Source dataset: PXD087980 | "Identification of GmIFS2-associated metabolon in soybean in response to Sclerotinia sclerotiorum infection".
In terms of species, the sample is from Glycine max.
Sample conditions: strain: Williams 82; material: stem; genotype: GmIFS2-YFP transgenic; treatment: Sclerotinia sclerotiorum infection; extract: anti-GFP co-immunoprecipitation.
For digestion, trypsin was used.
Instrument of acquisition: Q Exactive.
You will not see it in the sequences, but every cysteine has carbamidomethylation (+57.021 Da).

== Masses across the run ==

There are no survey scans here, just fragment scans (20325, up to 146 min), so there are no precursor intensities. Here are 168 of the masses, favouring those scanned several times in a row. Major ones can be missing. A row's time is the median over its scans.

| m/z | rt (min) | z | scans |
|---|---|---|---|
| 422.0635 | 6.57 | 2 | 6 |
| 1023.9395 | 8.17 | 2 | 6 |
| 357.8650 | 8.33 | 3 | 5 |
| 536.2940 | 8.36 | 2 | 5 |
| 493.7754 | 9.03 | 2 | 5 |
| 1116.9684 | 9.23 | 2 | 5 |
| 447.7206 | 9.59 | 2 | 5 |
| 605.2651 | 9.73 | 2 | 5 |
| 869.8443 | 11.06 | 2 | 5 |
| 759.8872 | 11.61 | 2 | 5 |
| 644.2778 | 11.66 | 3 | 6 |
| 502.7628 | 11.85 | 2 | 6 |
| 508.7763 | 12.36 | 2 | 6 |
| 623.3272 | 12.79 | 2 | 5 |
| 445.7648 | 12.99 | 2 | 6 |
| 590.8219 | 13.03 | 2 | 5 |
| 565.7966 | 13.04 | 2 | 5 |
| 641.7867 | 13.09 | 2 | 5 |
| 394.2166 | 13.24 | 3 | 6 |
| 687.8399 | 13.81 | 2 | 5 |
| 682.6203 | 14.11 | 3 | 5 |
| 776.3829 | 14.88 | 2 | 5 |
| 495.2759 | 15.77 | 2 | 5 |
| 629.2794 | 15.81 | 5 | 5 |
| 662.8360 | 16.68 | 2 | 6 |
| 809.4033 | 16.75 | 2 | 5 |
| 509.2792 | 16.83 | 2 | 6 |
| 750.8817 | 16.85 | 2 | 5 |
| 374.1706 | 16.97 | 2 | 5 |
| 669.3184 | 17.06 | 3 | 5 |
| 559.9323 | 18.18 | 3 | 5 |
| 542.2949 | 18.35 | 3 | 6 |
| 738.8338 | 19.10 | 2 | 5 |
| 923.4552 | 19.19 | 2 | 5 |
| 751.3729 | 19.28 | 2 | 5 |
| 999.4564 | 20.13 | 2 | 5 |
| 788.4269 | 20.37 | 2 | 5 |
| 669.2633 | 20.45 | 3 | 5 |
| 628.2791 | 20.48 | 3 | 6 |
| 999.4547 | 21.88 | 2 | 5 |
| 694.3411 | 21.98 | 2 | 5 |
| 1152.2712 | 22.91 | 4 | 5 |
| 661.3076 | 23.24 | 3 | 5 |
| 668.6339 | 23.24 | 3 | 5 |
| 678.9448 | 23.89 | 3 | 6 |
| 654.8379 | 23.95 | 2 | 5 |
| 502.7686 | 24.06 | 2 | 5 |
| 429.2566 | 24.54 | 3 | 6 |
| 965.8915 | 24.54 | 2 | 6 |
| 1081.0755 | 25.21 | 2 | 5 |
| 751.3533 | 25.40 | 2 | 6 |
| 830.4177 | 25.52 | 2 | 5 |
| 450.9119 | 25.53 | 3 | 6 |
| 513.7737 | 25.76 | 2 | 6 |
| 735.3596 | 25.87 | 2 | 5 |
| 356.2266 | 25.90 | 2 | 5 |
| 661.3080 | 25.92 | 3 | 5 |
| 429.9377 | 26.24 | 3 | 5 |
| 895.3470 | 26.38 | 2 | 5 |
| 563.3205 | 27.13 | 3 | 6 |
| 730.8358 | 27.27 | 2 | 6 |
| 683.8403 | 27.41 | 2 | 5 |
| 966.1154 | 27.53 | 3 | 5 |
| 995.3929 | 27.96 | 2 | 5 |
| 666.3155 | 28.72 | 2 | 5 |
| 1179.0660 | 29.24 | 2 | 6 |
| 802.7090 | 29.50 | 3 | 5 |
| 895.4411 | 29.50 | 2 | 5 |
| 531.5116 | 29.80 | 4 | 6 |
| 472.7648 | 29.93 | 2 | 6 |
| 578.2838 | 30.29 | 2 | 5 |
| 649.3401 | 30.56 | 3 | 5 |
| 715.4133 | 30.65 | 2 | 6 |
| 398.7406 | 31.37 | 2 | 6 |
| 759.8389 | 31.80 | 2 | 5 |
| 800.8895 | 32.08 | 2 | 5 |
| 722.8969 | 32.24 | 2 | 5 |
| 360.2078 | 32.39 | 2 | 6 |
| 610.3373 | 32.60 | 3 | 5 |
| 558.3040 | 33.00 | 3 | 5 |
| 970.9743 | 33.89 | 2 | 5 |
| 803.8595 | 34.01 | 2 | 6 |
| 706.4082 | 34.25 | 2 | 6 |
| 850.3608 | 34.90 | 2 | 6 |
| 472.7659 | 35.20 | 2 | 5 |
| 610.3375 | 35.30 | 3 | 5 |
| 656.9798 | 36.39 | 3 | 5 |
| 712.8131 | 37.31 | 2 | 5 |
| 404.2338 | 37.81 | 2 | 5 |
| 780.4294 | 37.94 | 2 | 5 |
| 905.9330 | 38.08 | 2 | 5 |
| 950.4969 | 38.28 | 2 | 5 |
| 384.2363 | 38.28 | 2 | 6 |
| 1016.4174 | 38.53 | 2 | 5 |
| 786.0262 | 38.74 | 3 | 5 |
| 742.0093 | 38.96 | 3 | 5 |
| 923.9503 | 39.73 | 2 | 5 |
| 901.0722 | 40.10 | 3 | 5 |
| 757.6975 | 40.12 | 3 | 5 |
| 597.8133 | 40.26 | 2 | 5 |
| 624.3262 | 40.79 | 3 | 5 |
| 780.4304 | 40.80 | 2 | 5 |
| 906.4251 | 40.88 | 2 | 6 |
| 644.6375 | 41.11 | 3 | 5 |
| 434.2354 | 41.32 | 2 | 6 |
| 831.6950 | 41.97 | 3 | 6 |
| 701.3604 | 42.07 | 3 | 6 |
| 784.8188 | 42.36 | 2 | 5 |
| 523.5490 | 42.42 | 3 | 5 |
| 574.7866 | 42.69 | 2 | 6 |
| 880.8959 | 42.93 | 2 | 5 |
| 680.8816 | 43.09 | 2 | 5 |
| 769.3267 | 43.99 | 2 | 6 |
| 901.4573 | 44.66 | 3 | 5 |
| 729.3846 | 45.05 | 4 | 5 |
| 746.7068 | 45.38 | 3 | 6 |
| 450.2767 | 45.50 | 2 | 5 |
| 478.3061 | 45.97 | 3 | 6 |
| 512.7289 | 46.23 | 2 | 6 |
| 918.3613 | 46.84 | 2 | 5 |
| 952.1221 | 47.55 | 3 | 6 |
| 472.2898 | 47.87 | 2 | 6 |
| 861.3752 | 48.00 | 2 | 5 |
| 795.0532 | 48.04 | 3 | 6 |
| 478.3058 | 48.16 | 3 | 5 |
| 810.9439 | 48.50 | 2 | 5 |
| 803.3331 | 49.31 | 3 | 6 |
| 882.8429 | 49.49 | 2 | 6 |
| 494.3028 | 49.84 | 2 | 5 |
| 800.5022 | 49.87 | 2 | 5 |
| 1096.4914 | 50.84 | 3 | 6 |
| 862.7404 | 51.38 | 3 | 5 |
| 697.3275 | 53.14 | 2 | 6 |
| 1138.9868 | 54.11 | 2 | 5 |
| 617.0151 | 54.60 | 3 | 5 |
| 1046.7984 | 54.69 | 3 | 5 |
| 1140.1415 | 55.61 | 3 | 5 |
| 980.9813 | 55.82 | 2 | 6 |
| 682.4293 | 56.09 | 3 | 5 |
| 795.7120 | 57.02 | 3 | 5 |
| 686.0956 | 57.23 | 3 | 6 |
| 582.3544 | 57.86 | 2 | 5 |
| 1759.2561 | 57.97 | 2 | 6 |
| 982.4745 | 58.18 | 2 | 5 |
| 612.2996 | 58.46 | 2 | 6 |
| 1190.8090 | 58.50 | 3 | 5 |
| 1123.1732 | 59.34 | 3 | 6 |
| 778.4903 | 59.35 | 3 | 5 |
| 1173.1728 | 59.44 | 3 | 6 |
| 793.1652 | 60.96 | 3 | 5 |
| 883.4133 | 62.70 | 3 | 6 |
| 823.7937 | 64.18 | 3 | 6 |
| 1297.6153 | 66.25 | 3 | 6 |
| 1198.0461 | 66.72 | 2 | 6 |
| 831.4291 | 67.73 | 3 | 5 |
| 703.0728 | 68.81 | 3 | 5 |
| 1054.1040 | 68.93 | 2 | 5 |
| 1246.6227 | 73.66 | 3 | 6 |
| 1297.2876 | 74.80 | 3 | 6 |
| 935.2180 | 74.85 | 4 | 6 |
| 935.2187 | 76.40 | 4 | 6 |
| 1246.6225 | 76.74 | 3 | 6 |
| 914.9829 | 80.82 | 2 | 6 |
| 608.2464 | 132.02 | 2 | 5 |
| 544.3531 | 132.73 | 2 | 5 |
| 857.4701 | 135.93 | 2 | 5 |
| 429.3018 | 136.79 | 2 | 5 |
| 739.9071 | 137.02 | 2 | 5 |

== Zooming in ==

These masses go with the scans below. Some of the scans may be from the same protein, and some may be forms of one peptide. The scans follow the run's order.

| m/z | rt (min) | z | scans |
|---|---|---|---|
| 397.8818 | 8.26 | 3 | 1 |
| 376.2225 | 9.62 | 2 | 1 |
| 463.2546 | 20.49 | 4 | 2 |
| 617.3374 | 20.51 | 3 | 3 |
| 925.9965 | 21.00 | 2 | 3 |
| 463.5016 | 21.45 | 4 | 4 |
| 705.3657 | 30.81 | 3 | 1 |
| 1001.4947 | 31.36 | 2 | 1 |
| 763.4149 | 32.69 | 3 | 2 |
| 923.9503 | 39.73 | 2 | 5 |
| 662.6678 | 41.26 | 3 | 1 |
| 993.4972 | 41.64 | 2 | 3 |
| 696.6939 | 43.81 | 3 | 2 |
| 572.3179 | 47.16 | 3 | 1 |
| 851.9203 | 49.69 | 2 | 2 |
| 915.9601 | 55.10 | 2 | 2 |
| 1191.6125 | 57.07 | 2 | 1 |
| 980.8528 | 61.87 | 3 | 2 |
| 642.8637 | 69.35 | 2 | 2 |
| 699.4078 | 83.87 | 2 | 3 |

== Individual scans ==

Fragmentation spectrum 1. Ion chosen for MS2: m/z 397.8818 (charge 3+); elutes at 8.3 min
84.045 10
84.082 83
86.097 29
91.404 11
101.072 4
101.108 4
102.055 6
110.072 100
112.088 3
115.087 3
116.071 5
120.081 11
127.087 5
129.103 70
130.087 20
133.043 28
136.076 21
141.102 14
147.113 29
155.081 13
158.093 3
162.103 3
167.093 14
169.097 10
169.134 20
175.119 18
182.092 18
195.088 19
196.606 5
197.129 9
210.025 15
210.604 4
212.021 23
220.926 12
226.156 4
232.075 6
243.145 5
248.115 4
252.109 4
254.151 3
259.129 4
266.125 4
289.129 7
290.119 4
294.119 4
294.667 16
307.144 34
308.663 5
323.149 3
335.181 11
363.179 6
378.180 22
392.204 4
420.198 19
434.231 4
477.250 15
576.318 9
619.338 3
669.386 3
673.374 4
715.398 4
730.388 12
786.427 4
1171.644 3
Identified fragments: 147.113 is y1; 307.144 is y2; 378.180 is y3; 477.250 is y4; 576.318 is y5; 673.374 is y6; 730.388 is y7; 434.231 is y8++; 197.129 is b2; 308.663 is b7++; 715.398 is b8; 129.103 is y1-H2O; 130.087 is y1-NH3; 290.119 is y2-NH3; 169.134 is a2; 392.204 is parent-NH3+++; 252.109 is int(GHG); 254.151 is int(GPV); 266.125 is int(AGH); 323.149 is int(AGHG); 363.179 is int(PAGH); 420.198 is int(PAGHG); 84.082 is immonium K-NH3; 101.108 is immonium K; 110.072 is immonium H; 133.043 is immonium C(cam)
Putative IDs:
#1 VPAGHGPVVACK 99%
Source protein: Osmotin-like protein (LOC100818233, I1LQR8)

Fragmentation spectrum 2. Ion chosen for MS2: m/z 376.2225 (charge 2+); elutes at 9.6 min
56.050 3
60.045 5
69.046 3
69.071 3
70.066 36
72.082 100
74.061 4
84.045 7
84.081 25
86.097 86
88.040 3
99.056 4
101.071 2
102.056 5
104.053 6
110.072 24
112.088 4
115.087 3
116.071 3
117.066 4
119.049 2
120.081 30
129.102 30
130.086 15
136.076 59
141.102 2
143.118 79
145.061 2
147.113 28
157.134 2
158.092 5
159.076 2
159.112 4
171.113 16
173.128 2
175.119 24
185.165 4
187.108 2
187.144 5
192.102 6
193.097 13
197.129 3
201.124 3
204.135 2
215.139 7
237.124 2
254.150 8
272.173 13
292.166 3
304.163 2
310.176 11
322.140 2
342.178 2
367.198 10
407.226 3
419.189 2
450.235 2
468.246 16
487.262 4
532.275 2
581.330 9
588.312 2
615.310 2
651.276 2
Identified fragments: 147.113 is y1; 310.176 is y2; 367.198 is y3; 468.246 is y4; 581.330 is y5; 171.113 is b2; 129.102 is y1-H2O; 130.086 is y1-NH3; 292.166 is y2-H2O; 450.235 is y4-H2O; 143.118 is a2; 159.076 is int(TG); 187.144 is int(IT-CO); 197.129 is int(IT-H2O); 215.139 is int(IT); 322.140 is int(TGY); 72.082 is immonium V; 74.061 is immonium T; 84.081 is immonium K-NH3; 86.097 is immonium L/I; 136.076 is immonium Y
Putative IDs:
#1 AVITGYK 98%
Source protein: Inositol methyltransferase (LOC100812768, G9I8U0)

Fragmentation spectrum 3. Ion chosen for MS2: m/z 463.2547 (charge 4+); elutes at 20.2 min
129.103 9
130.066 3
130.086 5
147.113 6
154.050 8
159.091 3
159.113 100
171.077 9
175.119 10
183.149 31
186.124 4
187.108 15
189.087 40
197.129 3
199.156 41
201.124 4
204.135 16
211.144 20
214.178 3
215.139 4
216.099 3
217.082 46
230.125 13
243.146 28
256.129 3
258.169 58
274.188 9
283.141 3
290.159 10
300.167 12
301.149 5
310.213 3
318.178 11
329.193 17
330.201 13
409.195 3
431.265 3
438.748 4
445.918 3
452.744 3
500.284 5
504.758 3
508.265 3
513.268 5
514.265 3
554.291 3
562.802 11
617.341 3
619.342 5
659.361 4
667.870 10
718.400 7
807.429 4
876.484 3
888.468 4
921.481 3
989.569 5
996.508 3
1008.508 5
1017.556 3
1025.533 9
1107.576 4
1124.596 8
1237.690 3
Identified fragments: 147.113 is y1; 204.135 is y2; 318.178 is y3; 431.265 is y4; 617.341 is y5; 888.468 is y7; 1025.533 is y8; 513.268 is y8++; 1124.596 is y9; 562.802 is y9++; 1237.690 is y10; 619.342 is y10++; 667.870 is y11++; 187.108 is b2; 129.103 is y1-H2O; 130.086 is y1-NH3; 186.124 is y2-H2O; 300.167 is y3-H2O; 301.149 is y3-NH3; 1008.508 is y8-NH3; 504.758 is y8-NH3++; 1107.576 is y9-NH3; 554.291 is y9-NH3++; 659.361 is y11-NH3++; 256.129 is b3-H2O; 159.113 is a2; 310.213 is int(PIV); 409.195 is int(HRD); 508.265 is int(VHRD); 718.400 is int(PIVHRD); 159.091 is immonium W
Putative IDs:
#1 SVSELPIVHRDWLNGK 99%

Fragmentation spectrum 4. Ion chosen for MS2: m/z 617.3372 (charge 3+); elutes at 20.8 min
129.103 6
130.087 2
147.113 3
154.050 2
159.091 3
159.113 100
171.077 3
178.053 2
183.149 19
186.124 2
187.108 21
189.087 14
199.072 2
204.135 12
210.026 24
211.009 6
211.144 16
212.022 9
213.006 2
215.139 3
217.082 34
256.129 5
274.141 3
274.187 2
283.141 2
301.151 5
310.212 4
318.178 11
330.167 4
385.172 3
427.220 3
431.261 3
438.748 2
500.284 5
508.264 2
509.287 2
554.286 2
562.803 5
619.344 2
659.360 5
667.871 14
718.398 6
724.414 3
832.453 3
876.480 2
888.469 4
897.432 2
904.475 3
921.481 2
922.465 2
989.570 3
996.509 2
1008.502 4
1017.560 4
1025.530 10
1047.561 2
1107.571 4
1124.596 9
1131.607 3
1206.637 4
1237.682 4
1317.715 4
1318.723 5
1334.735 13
The same neutral mass as scan 3, in a different charge state. Shared peaks include scan 3's y4, y7, y8, y9, y9++, y10, y10++ and y11++.
Identified fragments: 147.113 is y1; 204.135 is y2; 318.178 is y3; 431.261 is y4; 888.469 is y7; 1025.530 is y8; 1124.596 is y9; 562.803 is y9++; 1237.682 is y10; 619.344 is y10++; 1334.735 is y11; 667.871 is y11++; 724.414 is y12++; 832.453 is y14++; 187.108 is b2; 274.141 is b3; 129.103 is y1-H2O; 130.087 is y1-NH3; 186.124 is y2-H2O; 301.151 is y3-NH3; 1008.502 is y8-NH3; 1107.571 is y9-NH3; 554.286 is y9-NH3++; 1317.715 is y11-NH3; 659.360 is y11-NH3++; 256.129 is b3-H2O; 385.172 is b4-H2O; 159.113 is a2; 183.149 is int(LP-CO); 189.087 is int(SE-CO); 199.072 is int(SE-H2O); 211.144 is int(LP); 217.082 is int(SE); 310.212 is int(PIV); 330.167 is int(SEL); 427.220 is int(SELP); 508.264 is int(VHRD); 718.398 is int(PIVHRD); 159.091 is immonium W; 1318.723 is y11-NH3 13C
Putative IDs:
#1 SVSELPIVHRDWLNGK 99%

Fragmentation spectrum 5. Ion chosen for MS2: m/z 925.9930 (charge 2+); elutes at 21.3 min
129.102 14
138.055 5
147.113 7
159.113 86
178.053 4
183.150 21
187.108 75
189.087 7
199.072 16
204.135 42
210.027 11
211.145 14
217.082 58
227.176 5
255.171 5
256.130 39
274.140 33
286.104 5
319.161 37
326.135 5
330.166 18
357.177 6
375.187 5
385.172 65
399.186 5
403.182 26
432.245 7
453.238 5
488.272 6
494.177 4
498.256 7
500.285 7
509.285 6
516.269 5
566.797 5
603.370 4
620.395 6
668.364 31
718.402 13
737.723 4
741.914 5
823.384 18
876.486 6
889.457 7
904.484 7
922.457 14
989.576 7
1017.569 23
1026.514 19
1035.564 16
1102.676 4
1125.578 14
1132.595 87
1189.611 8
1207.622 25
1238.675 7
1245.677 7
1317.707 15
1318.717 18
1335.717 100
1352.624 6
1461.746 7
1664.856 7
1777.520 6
Relative to scan 4, the neutral mass is about 0.98 Da heavier. Recurring here: that scan's b2, b3, y1 and y2. Moved by the same mass: scan 4's y3 to 319.161, y4 to 432.245, y7 to 889.457, y8 to 1026.514, y9 to 1125.578.
Identified fragments: 147.113 is y1; 204.135 is y2; 319.161 is y3; 432.245 is y4; 889.457 is y7; 1026.514 is y8; 1125.578 is y9; 1238.675 is y10; 1335.717 is y11; 668.364 is y11++; 187.108 is b2; 274.140 is b3; 403.182 is b4; 516.269 is b5; 129.102 is y1-H2O; 1317.707 is y11-H2O; 256.130 is b3-H2O; 385.172 is b4-H2O; 498.256 is b5-H2O; 159.113 is a2; 375.187 is a4; 488.272 is a5; 183.150 is int(LP-CO); 189.087 is int(SE-CO); 199.072 is int(SE-H2O); 211.145 is int(LP); 217.082 is int(SE); 330.166 is int(SEL); 603.370 is int(PIVHR); 718.402 is int(PIVHRD); 1318.717 is y11-H2O 13C
Putative IDs:
#1 SVSELPIVHRDWLN[Deamidated]GK 99%

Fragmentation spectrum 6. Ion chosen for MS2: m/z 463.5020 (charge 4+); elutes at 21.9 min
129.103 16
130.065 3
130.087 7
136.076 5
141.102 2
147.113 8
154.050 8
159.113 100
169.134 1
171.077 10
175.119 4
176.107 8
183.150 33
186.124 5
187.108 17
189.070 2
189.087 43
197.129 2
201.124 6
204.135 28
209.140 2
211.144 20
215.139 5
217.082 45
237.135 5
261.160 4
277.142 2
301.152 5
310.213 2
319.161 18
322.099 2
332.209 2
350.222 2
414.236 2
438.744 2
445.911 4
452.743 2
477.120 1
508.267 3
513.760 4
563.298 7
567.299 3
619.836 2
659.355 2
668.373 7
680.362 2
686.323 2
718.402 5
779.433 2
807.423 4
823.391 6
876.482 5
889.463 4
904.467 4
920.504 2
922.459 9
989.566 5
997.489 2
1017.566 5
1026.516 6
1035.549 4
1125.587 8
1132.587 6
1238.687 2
Same neutral mass as scan 5, in a different charge state. Shared peaks include scan 5's b2, y1, y2, y3, y7, y8, y9 and y11++.
Identified fragments: 147.113 is y1; 204.135 is y2; 319.161 is y3; 889.463 is y7; 1026.516 is y8; 513.760 is y8++; 1125.587 is y9; 563.298 is y9++; 619.836 is y10++; 668.373 is y11++; 445.911 is y11+++; 187.108 is b2; 129.103 is y1-H2O; 130.087 is y1-NH3; 186.124 is y2-H2O; 414.236 is y4-H2O; 301.152 is y5-NH3++; 659.355 is y11-H2O++; 159.113 is a2; 183.150 is int(LP-CO); 189.087 is int(SE-CO); 209.140 is int(VH-CO); 211.144 is int(LP); 217.082 is int(SE); 237.135 is int(VH); 310.213 is int(PIV); 350.222 is int(IVH); 508.267 is int(VHRD); 718.402 is int(PIVHRD)
Putative IDs:
#1 SVSELPIVHRDWLN[Deamidated]GK 99%

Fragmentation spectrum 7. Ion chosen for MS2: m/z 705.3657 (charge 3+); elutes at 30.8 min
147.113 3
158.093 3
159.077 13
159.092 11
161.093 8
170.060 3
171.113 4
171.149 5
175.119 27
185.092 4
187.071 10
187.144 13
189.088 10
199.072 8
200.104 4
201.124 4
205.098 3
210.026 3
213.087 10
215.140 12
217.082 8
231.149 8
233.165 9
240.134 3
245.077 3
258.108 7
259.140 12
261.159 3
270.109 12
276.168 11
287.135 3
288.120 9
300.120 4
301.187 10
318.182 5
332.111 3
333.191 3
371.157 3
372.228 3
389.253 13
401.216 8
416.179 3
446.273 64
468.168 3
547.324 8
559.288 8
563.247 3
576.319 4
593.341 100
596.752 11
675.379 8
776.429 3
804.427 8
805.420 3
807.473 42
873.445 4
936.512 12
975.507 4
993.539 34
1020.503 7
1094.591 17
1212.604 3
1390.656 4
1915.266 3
Identified fragments: 175.119 is y1; 276.168 is y2; 446.273 is y4; 593.341 is y5; 807.473 is y7; 936.512 is y8; 993.539 is y9; 1094.591 is y10; 389.253 is b3; 547.324 is b5; 675.379 is b6; 804.427 is b7; 1020.503 is b9; 158.093 is y1-NH3; 259.140 is y2-NH3; 576.319 is y5-NH3; 372.228 is b3-NH3; 873.445 is b8-H2O; 1390.656 is b13-H2O; 776.429 is a7; 159.077 is int(SA); 171.113 is int(GL); 187.071 is int(GE); 187.144 is int(TL-CO); 189.088 is int(ES-CO); 199.072 is int(ES-H2O); 200.104 is int(AQ); 205.098 is int(FG); 215.140 is int(TL); 217.082 is int(ES); 233.165 is int(IF-CO); 258.108 is int(QE); 261.159 is int(IF); 270.109 is int(ETG-H2O); 287.135 is int(SAQ); 288.120 is int(ETG); 318.182 is int(LFG); 416.179 is int(SAQE)
Putative IDs:
#1 KIFSAQESETGETLFGLTR 99%
Source protein: Inositol methyltransferase (LOC100812768, G9I8U0)

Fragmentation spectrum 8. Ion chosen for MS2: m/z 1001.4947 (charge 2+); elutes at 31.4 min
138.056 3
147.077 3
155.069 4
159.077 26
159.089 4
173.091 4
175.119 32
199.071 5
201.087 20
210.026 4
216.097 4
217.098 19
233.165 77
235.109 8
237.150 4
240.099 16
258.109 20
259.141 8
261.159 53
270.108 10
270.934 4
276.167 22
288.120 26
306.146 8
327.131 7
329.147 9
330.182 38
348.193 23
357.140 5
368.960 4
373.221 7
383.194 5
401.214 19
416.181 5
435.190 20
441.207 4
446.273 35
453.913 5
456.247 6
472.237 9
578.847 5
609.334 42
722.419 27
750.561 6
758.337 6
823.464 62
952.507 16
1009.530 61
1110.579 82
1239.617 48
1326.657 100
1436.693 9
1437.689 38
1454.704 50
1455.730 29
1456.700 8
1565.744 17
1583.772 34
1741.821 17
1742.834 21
Identified fragments: 175.119 is y1; 276.167 is y2; 446.273 is y4; 609.334 is y5; 722.419 is y6; 823.464 is y7; 952.507 is y8; 1009.530 is y9; 1110.579 is y10; 1239.617 is y11; 1326.657 is y12; 1454.704 is y13; 1583.772 is y14; 1741.821 is y16; 261.159 is b2; 348.193 is b3; 259.141 is y2-NH3; 1436.693 is y13-H2O; 1437.689 is y13-NH3; 1565.744 is y14-H2O; 330.182 is b3-H2O; 401.214 is b4-H2O; 233.165 is a2; 159.077 is int(SA); 173.091 is int(AE-CO); 201.087 is int(AE); 216.097 is int(QS); 217.098 is int(FS-H2O); 235.109 is int(FS); 240.099 is int(EQ-H2O); 258.109 is int(EQ); 270.108 is int(SAE-H2O); 288.120 is int(SAE); 306.146 is int(FSA); 329.147 is int(AEQ); 416.181 is int(SAEQ); 435.190 is int(FSAE); 1742.834 is y16 13C
Putative IDs:
#1 IFSAEQSETGETLYGLTR 99%
Source protein: a variant or close relative of Inositol methyltransferase (LOC100812768, G9I8U0)

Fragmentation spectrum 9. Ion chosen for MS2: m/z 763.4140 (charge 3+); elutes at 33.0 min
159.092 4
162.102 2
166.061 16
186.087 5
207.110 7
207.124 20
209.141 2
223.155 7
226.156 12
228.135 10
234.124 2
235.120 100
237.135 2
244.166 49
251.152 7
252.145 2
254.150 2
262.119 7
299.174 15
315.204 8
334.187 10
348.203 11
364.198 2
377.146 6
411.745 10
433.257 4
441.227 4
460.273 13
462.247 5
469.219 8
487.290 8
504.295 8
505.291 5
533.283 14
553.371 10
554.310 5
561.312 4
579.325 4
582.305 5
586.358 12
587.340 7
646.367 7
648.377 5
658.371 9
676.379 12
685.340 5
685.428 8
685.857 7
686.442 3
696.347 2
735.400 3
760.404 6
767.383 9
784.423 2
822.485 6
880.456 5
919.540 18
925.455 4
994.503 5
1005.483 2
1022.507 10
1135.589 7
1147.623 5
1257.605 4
Identified fragments: 244.166 is y2; 315.204 is y3; 487.290 is y5; 586.358 is y6; 685.428 is y7; 822.485 is y8; 411.745 is y8++; 919.540 is y9; 460.273 is y9++; 469.219 is b4; 582.305 is b5; 696.347 is b6; 767.383 is b7; 880.456 is b8; 994.503 is b9; 685.340 is b12++; 226.156 is y2-H2O; 207.110 is a2; 441.227 is a4; 554.310 is a5; 299.174 is int(INA); 334.187 is int(PHV); 348.203 is int(PHI); 377.146 is int(NFD); 433.257 is int(PHVV); 462.247 is int(PHIN); 504.295 is int(PHVVA); 533.283 is int(PHINA); 646.367 is int(PHINAI)
Putative IDs:
#1 AYPHINAINFDLPHVVATAPK 99%
Source protein: Inositol methyltransferase (LOC100812768, G9I8U0)

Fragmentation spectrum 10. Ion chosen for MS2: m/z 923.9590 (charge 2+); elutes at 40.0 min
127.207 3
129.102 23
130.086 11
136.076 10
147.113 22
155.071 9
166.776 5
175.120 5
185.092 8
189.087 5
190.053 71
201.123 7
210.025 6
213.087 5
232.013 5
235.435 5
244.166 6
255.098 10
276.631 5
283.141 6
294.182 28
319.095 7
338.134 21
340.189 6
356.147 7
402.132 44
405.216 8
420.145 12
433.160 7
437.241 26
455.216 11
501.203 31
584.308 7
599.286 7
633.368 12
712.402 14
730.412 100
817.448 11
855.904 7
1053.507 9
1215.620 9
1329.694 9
Identified fragments: 147.113 is y1; 294.182 is y2; 633.368 is y5; 730.412 is y6; 817.448 is y7; 1215.620 is y10; 190.053 is b1; 319.095 is b2; 420.145 is b3; 129.102 is y1-H2O; 130.086 is y1-NH3; 405.216 is y3-H2O; 712.402 is y6-H2O; 255.098 is b2-CH4SO; 356.147 is b3-CH4SO; 402.132 is b3-H2O; 455.216 is b4-CH4SO; 501.203 is b4-H2O; 1053.507 is b9-CH4SO; 185.092 is int(SP); 201.123 is int(TV); 340.189 is int(PLE); 437.241 is int(PPLE); 584.308 is int(PPLEF)
Putative IDs:
#1 [Acetyl]-M[Oxidation]ETVLFNHSPPLEFK 99%
Source protein: Inositol methyltransferase (LOC100812768, G9I8U0)

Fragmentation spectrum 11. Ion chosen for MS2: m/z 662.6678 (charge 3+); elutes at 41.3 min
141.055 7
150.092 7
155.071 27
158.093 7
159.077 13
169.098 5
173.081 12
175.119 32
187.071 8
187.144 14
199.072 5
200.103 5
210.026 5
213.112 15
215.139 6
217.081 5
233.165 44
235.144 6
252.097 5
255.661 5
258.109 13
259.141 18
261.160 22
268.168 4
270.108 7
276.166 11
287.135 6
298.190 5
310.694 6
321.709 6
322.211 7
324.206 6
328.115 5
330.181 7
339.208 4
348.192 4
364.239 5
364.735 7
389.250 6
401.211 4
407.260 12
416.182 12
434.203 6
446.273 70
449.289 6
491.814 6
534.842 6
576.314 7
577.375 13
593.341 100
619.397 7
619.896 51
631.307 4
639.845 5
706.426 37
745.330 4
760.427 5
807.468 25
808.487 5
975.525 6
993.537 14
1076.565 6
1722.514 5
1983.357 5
Against scan 7, this peptide measures about 128.09 Da lighter. The peaks in common include that scan's y1, y2, y4, y5, y7 and y9. Shifted by that mass: that scan's b3 to 261.160 (b2 here).
Identified fragments: 175.119 is y1; 276.166 is y2; 389.250 is y3; 446.273 is y4; 593.341 is y5; 706.426 is y6; 807.468 is y7; 993.537 is y9; 261.160 is b2; 348.192 is b3; 158.093 is y1-NH3; 259.141 is y2-NH3; 576.314 is y5-NH3; 975.525 is y9-H2O; 1076.565 is y10-H2O; 330.181 is b3-H2O; 233.165 is a2; 159.077 is int(SA); 187.071 is int(GE); 187.144 is int(TL-CO); 199.072 is int(ES-H2O); 200.103 is int(AQ); 215.139 is int(TL); 217.081 is int(ES); 258.109 is int(QE); 287.135 is int(SAQ); 434.203 is int(FSAQ)
Putative IDs:
#1 IFSAQESETGETLFGLTR 99%
Source protein: Inositol methyltransferase (LOC100812768, G9I8U0)

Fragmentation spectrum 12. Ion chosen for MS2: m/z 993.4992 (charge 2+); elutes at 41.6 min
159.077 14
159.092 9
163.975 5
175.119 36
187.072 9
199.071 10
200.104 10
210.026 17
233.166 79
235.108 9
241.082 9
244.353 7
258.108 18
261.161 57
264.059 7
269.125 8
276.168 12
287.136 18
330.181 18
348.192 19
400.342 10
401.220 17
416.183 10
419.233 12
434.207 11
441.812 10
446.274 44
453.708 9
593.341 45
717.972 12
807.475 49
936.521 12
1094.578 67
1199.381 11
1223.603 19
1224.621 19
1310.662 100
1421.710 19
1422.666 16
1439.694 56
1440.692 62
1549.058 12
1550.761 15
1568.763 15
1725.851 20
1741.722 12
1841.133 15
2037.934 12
Same neutral mass as scan 11, at another charge and at about the same time. Recurring here: scan 11's b2, b3, y1, y2, y4, y5 and y7.
Identified fragments: 175.119 is y1; 276.168 is y2; 446.274 is y4; 593.341 is y5; 807.475 is y7; 936.521 is y8; 1094.578 is y10; 1310.662 is y12; 1439.694 is y13; 1725.851 is y16; 261.161 is b2; 348.192 is b3; 419.233 is b4; 1421.710 is y13-H2O; 1422.666 is y13-NH3; 1550.761 is y14-NH3; 330.181 is b3-H2O; 401.220 is b4-H2O; 233.166 is a2; 159.077 is int(SA); 187.072 is int(GE); 200.104 is int(AQ); 235.108 is int(FS); 258.108 is int(QE); 269.125 is int(SAQ-H2O); 287.136 is int(SAQ); 434.207 is int(FSAQ); 1440.692 is y13 13C
Putative IDs:
#1 IFSAQESETGETLFGLTR 99%
Source protein: Inositol methyltransferase (LOC100812768, G9I8U0)

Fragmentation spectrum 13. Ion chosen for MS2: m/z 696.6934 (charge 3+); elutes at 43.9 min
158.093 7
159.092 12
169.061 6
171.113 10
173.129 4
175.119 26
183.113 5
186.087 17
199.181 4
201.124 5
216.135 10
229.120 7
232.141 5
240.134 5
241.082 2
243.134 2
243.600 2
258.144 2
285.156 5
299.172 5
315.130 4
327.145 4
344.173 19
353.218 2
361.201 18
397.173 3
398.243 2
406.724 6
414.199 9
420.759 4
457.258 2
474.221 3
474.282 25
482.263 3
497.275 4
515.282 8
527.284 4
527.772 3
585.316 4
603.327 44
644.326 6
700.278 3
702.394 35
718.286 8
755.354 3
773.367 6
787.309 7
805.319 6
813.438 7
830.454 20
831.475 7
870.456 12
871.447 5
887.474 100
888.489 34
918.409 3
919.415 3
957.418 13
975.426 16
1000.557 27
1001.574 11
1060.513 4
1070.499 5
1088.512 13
Identified fragments: 175.119 is y1; 361.201 is y2; 474.282 is y3; 603.327 is y4; 702.394 is y5; 830.454 is y6; 887.474 is y7; 1000.557 is y8; 171.113 is b2; 258.144 is b3; 515.282 is b5; 644.326 is b6; 773.367 is b7; 975.426 is b9; 1088.512 is b10; 158.093 is y1-NH3; 344.173 is y2-NH3; 457.258 is y3-NH3; 585.316 is y4-H2O; 406.724 is y6-H2O++; 870.456 is y7-NH3; 240.134 is b3-H2O; 497.275 is b5-H2O; 755.354 is b7-H2O; 957.418 is b9-H2O; 1070.499 is b10-H2O; 1060.513 is a10; 173.129 is int(LS-CO); 183.113 is int(LS-H2O); 186.087 is int(GQ); 201.124 is int(LS); 216.135 is int(SK); 229.120 is int(VE); 243.134 is int(EI); 285.156 is int(GQV); 299.172 is int(LGQ); 398.243 is int(LGQV); 414.199 is int(GQVE); 474.221 is int(SKEE); 159.092 is immonium W
Putative IDs:
#1 GLSKEEEDSLLGQVEIWR 99%
Source protein: Inositol methyltransferase (LOC100812768, G9I8U0)

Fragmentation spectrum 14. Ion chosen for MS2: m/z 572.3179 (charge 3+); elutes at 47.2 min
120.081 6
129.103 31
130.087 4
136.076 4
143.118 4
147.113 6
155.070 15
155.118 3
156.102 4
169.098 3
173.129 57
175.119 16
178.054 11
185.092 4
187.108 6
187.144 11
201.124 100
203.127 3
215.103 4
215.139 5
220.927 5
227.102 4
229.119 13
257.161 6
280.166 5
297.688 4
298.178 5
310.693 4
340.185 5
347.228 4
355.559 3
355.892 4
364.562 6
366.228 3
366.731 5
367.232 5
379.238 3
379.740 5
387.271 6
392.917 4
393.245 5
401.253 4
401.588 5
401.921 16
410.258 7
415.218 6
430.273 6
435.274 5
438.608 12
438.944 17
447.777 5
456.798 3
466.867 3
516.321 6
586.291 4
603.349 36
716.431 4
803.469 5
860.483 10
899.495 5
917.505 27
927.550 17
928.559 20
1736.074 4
Identified fragments: 175.119 is y1; 387.271 is y3; 603.349 is y5; 716.431 is y6; 803.469 is y7; 860.483 is y8; 917.505 is y9; 201.124 is b2; 415.218 is b4; 257.161 is y2-NH3; 899.495 is y9-H2O; 173.129 is a2; 187.108 is int(VD-CO); 215.103 is int(VD)
Putative IDs:
#1 SLVDVGGGIGGSLSEIVR 99%
Source protein: Inositol methyltransferase (LOC100812768, G9I8U0)

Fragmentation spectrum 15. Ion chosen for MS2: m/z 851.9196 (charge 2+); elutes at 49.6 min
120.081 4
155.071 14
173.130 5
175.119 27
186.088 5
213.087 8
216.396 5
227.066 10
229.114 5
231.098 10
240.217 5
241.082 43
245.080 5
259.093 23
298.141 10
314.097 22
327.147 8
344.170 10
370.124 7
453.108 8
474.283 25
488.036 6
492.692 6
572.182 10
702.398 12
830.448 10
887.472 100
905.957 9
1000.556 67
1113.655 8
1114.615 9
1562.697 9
Compared with scan 13, the neutral mass is about 385.23 Da lighter. Recurring here: scan 13's y1, y3, y5, y6, y7 and y8. Moved by the same mass: that scan's b6 to 259.093 (b2 here).
Identified fragments: 175.119 is y1; 474.283 is y3; 702.398 is y5; 830.448 is y6; 887.472 is y7; 1000.556 is y8; 1113.655 is y9; 259.093 is b2; 344.170 is y2-NH3; 241.082 is b2-H2O; 370.124 is b3-H2O; 572.182 is b5-H2O; 231.098 is a2; 186.088 is int(GQ)
Putative IDs:
#1 EEEDSLLGQVEIWR 99%
Source protein: Inositol methyltransferase (LOC100812768, G9I8U0)

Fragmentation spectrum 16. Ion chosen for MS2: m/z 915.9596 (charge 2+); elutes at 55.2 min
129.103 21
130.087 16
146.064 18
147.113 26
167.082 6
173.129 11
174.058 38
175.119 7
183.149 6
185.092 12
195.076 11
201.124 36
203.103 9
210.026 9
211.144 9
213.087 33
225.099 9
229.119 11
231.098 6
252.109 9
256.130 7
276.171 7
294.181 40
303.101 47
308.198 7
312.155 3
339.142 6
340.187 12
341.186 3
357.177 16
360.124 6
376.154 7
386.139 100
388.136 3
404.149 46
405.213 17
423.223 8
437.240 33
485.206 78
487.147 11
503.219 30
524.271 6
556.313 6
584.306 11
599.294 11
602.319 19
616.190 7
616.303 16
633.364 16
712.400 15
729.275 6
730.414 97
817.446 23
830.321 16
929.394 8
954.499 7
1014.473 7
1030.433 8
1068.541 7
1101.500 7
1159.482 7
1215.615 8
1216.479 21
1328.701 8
Compared with scan 10, this peptide measures about 16.00 Da lighter. Recurring here: scan 10's y1, y2, y5, y6, y7 and y10. Moved by the same mass: that scan's b1 to 174.058, b2 to 303.101, b3 to 404.149.
Identified fragments: 147.113 is y1; 294.181 is y2; 423.223 is y3; 633.364 is y5; 730.414 is y6; 817.446 is y7; 954.499 is y8; 1068.541 is y9; 1215.615 is y10; 1328.701 is y11; 174.058 is b1; 303.101 is b2; 404.149 is b3; 503.219 is b4; 616.303 is b5; 1014.473 is b8; 1101.500 is b9; 129.103 is y1-H2O; 130.087 is y1-NH3; 276.171 is y2-H2O; 405.213 is y3-H2O; 712.400 is y6-H2O; 386.139 is b3-H2O; 485.206 is b4-H2O; 146.064 is a1; 376.154 is a3; 167.082 is int(SP-H2O); 173.129 is int(TV-CO); 183.149 is int(PL-CO); 185.092 is int(SP); 201.124 is int(TV); 203.103 is int(ET-CO); 211.144 is int(PL); 213.087 is int(ET-H2O); 225.099 is int(HS); 231.098 is int(ET); 252.109 is int(NH); 308.198 is int(PPL); 339.142 is int(NHS); 340.187 is int(PLE); 437.240 is int(PPLE); 584.306 is int(PPLEF)
Putative IDs:
#1 [Acetyl]-METVLFNHSPPLEFK 99%
Source protein: Inositol methyltransferase (LOC100812768, G9I8U0)

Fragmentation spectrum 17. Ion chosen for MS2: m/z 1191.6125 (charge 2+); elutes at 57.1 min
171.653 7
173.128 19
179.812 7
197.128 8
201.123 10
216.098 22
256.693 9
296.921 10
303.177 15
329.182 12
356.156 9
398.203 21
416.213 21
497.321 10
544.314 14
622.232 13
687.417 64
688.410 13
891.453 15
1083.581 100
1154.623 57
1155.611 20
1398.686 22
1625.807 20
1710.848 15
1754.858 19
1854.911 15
Identified fragments: 303.177 is y2; 687.417 is y6; 1083.581 is y10; 1154.623 is y11; 1398.686 is y13; 1625.807 is y15; 1754.858 is y16; 201.123 is b2; 416.213 is b4; 398.203 is b4-H2O; 173.128 is a2; 216.098 is int(SQ); 329.182 is int(LSQ)
Putative IDs:
#1 SLSQIVENIEDAPSPDASLLQR 90%
Source protein: Inositol methyltransferase (LOC100812768, G9I8U0)

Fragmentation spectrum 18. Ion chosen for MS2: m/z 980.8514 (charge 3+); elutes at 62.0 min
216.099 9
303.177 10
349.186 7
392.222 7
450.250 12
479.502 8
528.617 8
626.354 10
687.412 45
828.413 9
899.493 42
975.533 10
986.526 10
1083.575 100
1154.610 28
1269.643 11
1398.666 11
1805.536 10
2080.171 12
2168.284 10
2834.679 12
Relative to scan 17, the neutral mass is about 558.32 Da heavier. The peaks in common include scan 17's y2, y6, y10 and y11.
Identified fragments: 303.177 is y2; 687.412 is y6; 899.493 is y8; 450.250 is y8++; 986.526 is y9; 1083.575 is y10; 1154.610 is y11; 1269.643 is y12; 349.186 is b3; 216.099 is int(SQ); 626.354 is int(PLSLSQ)
Putative IDs:
#1 YGKPLSLSQIVENIEDAPSPDASLLQR 90%
Source protein: Inositol methyltransferase (LOC100812768, G9I8U0)

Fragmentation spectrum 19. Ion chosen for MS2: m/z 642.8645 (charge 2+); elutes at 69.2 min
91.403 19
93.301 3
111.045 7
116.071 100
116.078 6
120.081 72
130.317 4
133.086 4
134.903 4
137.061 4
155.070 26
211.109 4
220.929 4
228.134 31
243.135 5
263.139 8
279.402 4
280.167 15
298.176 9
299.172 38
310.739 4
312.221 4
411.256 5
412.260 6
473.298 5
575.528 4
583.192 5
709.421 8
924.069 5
Identified fragments: 116.071 is y1; 263.139 is y2; 228.134 is b2; 299.172 is b3; 412.260 is b4; 709.421 is b7; 211.109 is b2-NH3; 243.135 is int(IE); 280.167 is int(LPS-H2O); 298.176 is int(LPS); 120.081 is immonium F
Putative IDs:
#1 INALPSIIEAFP 99%
Source protein: Inositol methyltransferase (LOC100812768, G9I8U0)

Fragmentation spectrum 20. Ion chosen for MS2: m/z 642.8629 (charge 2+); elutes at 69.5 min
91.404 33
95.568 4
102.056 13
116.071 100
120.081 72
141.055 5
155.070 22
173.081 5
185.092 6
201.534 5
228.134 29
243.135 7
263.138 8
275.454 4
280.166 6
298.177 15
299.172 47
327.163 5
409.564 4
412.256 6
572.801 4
The same precursor as scan 19 and at about the same time. Shared peaks include scan 19's b2, b3, b4, y1 and y2.
Identified fragments: 116.071 is y1; 263.138 is y2; 228.134 is b2; 299.172 is b3; 412.256 is b4; 185.092 is int(PS); 243.135 is int(IE); 280.166 is int(LPS-H2O); 298.177 is int(LPS); 102.056 is immonium E; 120.081 is immonium F
Putative IDs:
#1 INALPSIIEAFP 70%
Source protein: Inositol methyltransferase (LOC100812768, G9I8U0), if the peptide is right

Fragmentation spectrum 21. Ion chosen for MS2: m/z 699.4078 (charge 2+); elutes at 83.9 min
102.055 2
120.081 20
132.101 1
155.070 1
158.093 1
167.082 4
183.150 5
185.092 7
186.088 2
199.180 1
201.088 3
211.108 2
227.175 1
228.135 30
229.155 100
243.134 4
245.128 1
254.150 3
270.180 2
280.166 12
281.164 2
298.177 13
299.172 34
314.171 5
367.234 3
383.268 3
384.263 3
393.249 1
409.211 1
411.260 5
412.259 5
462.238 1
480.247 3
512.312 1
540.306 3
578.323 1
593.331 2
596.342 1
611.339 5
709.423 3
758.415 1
Relative to scan 19, this peptide measures about 113.09 Da heavier. Recurring here: that scan's b2, b3, b4 and b7. Shifted by that mass: scan 19's y1 to 229.155 (y2 here).
Identified fragments: 132.101 is y1; 229.155 is y2; 228.135 is b2; 299.172 is b3; 412.259 is b4; 596.342 is b6; 709.423 is b7; 211.108 is b2-NH3; 281.164 is b3-H2O; 578.323 is b6-H2O; 384.263 is a4; 158.093 is int(NA-CO); 167.082 is int(PS-H2O); 185.092 is int(PS); 186.088 is int(NA); 199.180 is int(II-CO); 201.088 is int(EA); 227.175 is int(II); 243.134 is int(IE); 245.128 is int(FP); 280.166 is int(LPS-H2O); 298.177 is int(LPS); 314.171 is int(IEA); 411.260 is int(LPSI); 540.306 is int(PSIIE); 611.339 is int(PSIIEA); 102.055 is immonium E; 120.081 is immonium F
Putative IDs:
#1 INALPSIIEAFPI 99%
Source protein: Inositol methyltransferase (LOC100812768, G9I8U0)

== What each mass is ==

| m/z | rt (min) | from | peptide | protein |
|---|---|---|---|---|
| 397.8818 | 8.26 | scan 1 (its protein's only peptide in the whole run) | VPAGHGPVVACK | Osmotin-like protein (I1LQR8) (rests on one peptide) |
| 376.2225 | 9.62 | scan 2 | AVITGYK | Inositol methyltransferase (G9I8U0) |
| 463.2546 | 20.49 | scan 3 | SVSELPIVHRDWLNGK | - |
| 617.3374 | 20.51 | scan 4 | SVSELPIVHRDWLNGK | - |
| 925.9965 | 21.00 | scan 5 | SVSELPIVHRDWLN[Deamidated]GK | - |
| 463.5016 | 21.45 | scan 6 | SVSELPIVHRDWLN[Deamidated]GK | - |
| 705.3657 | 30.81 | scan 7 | KIFSAQESETGETLFGLTR | Inositol methyltransferase (G9I8U0) |
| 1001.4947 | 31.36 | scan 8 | IFSAEQSETGETLYGLTR | a variant or close relative of Inositol methyltransferase (G9I8U0) |
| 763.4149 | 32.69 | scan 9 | AYPHINAINFDLPHVVATAPK | Inositol methyltransferase (G9I8U0) |
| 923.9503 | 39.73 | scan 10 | [Acetyl]-M[Oxidation]ETVLFNHSPPLEFK | Inositol methyltransferase (G9I8U0) |
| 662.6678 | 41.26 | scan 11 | IFSAQESETGETLFGLTR | Inositol methyltransferase (G9I8U0) |
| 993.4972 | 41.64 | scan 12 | IFSAQESETGETLFGLTR | Inositol methyltransferase (G9I8U0) |
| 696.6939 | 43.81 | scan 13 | GLSKEEEDSLLGQVEIWR | Inositol methyltransferase (G9I8U0) |
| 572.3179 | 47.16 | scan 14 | SLVDVGGGIGGSLSEIVR | Inositol methyltransferase (G9I8U0) |
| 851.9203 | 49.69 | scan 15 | EEEDSLLGQVEIWR | Inositol methyltransferase (G9I8U0) |
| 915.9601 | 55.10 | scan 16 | [Acetyl]-METVLFNHSPPLEFK | Inositol methyltransferase (G9I8U0) |
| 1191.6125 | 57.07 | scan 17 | SLSQIVENIEDAPSPDASLLQR | Inositol methyltransferase (G9I8U0) |
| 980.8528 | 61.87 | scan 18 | YGKPLSLSQIVENIEDAPSPDASLLQR | Inositol methyltransferase (G9I8U0) |
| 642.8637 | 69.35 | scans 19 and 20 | INALPSIIEAFP | Inositol methyltransferase (G9I8U0) |
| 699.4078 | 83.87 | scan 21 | INALPSIIEAFPI | Inositol methyltransferase (G9I8U0) |

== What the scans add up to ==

- Scans 2, 7, 8, 9, 10, 11, 12, 13, 14, 15, 16, 17, 18, 19 and 21: 13 peptides of Inositol methyltransferase (LOC100812768, G9I8U0) or of its close relatives. Scan 20 may belong here too.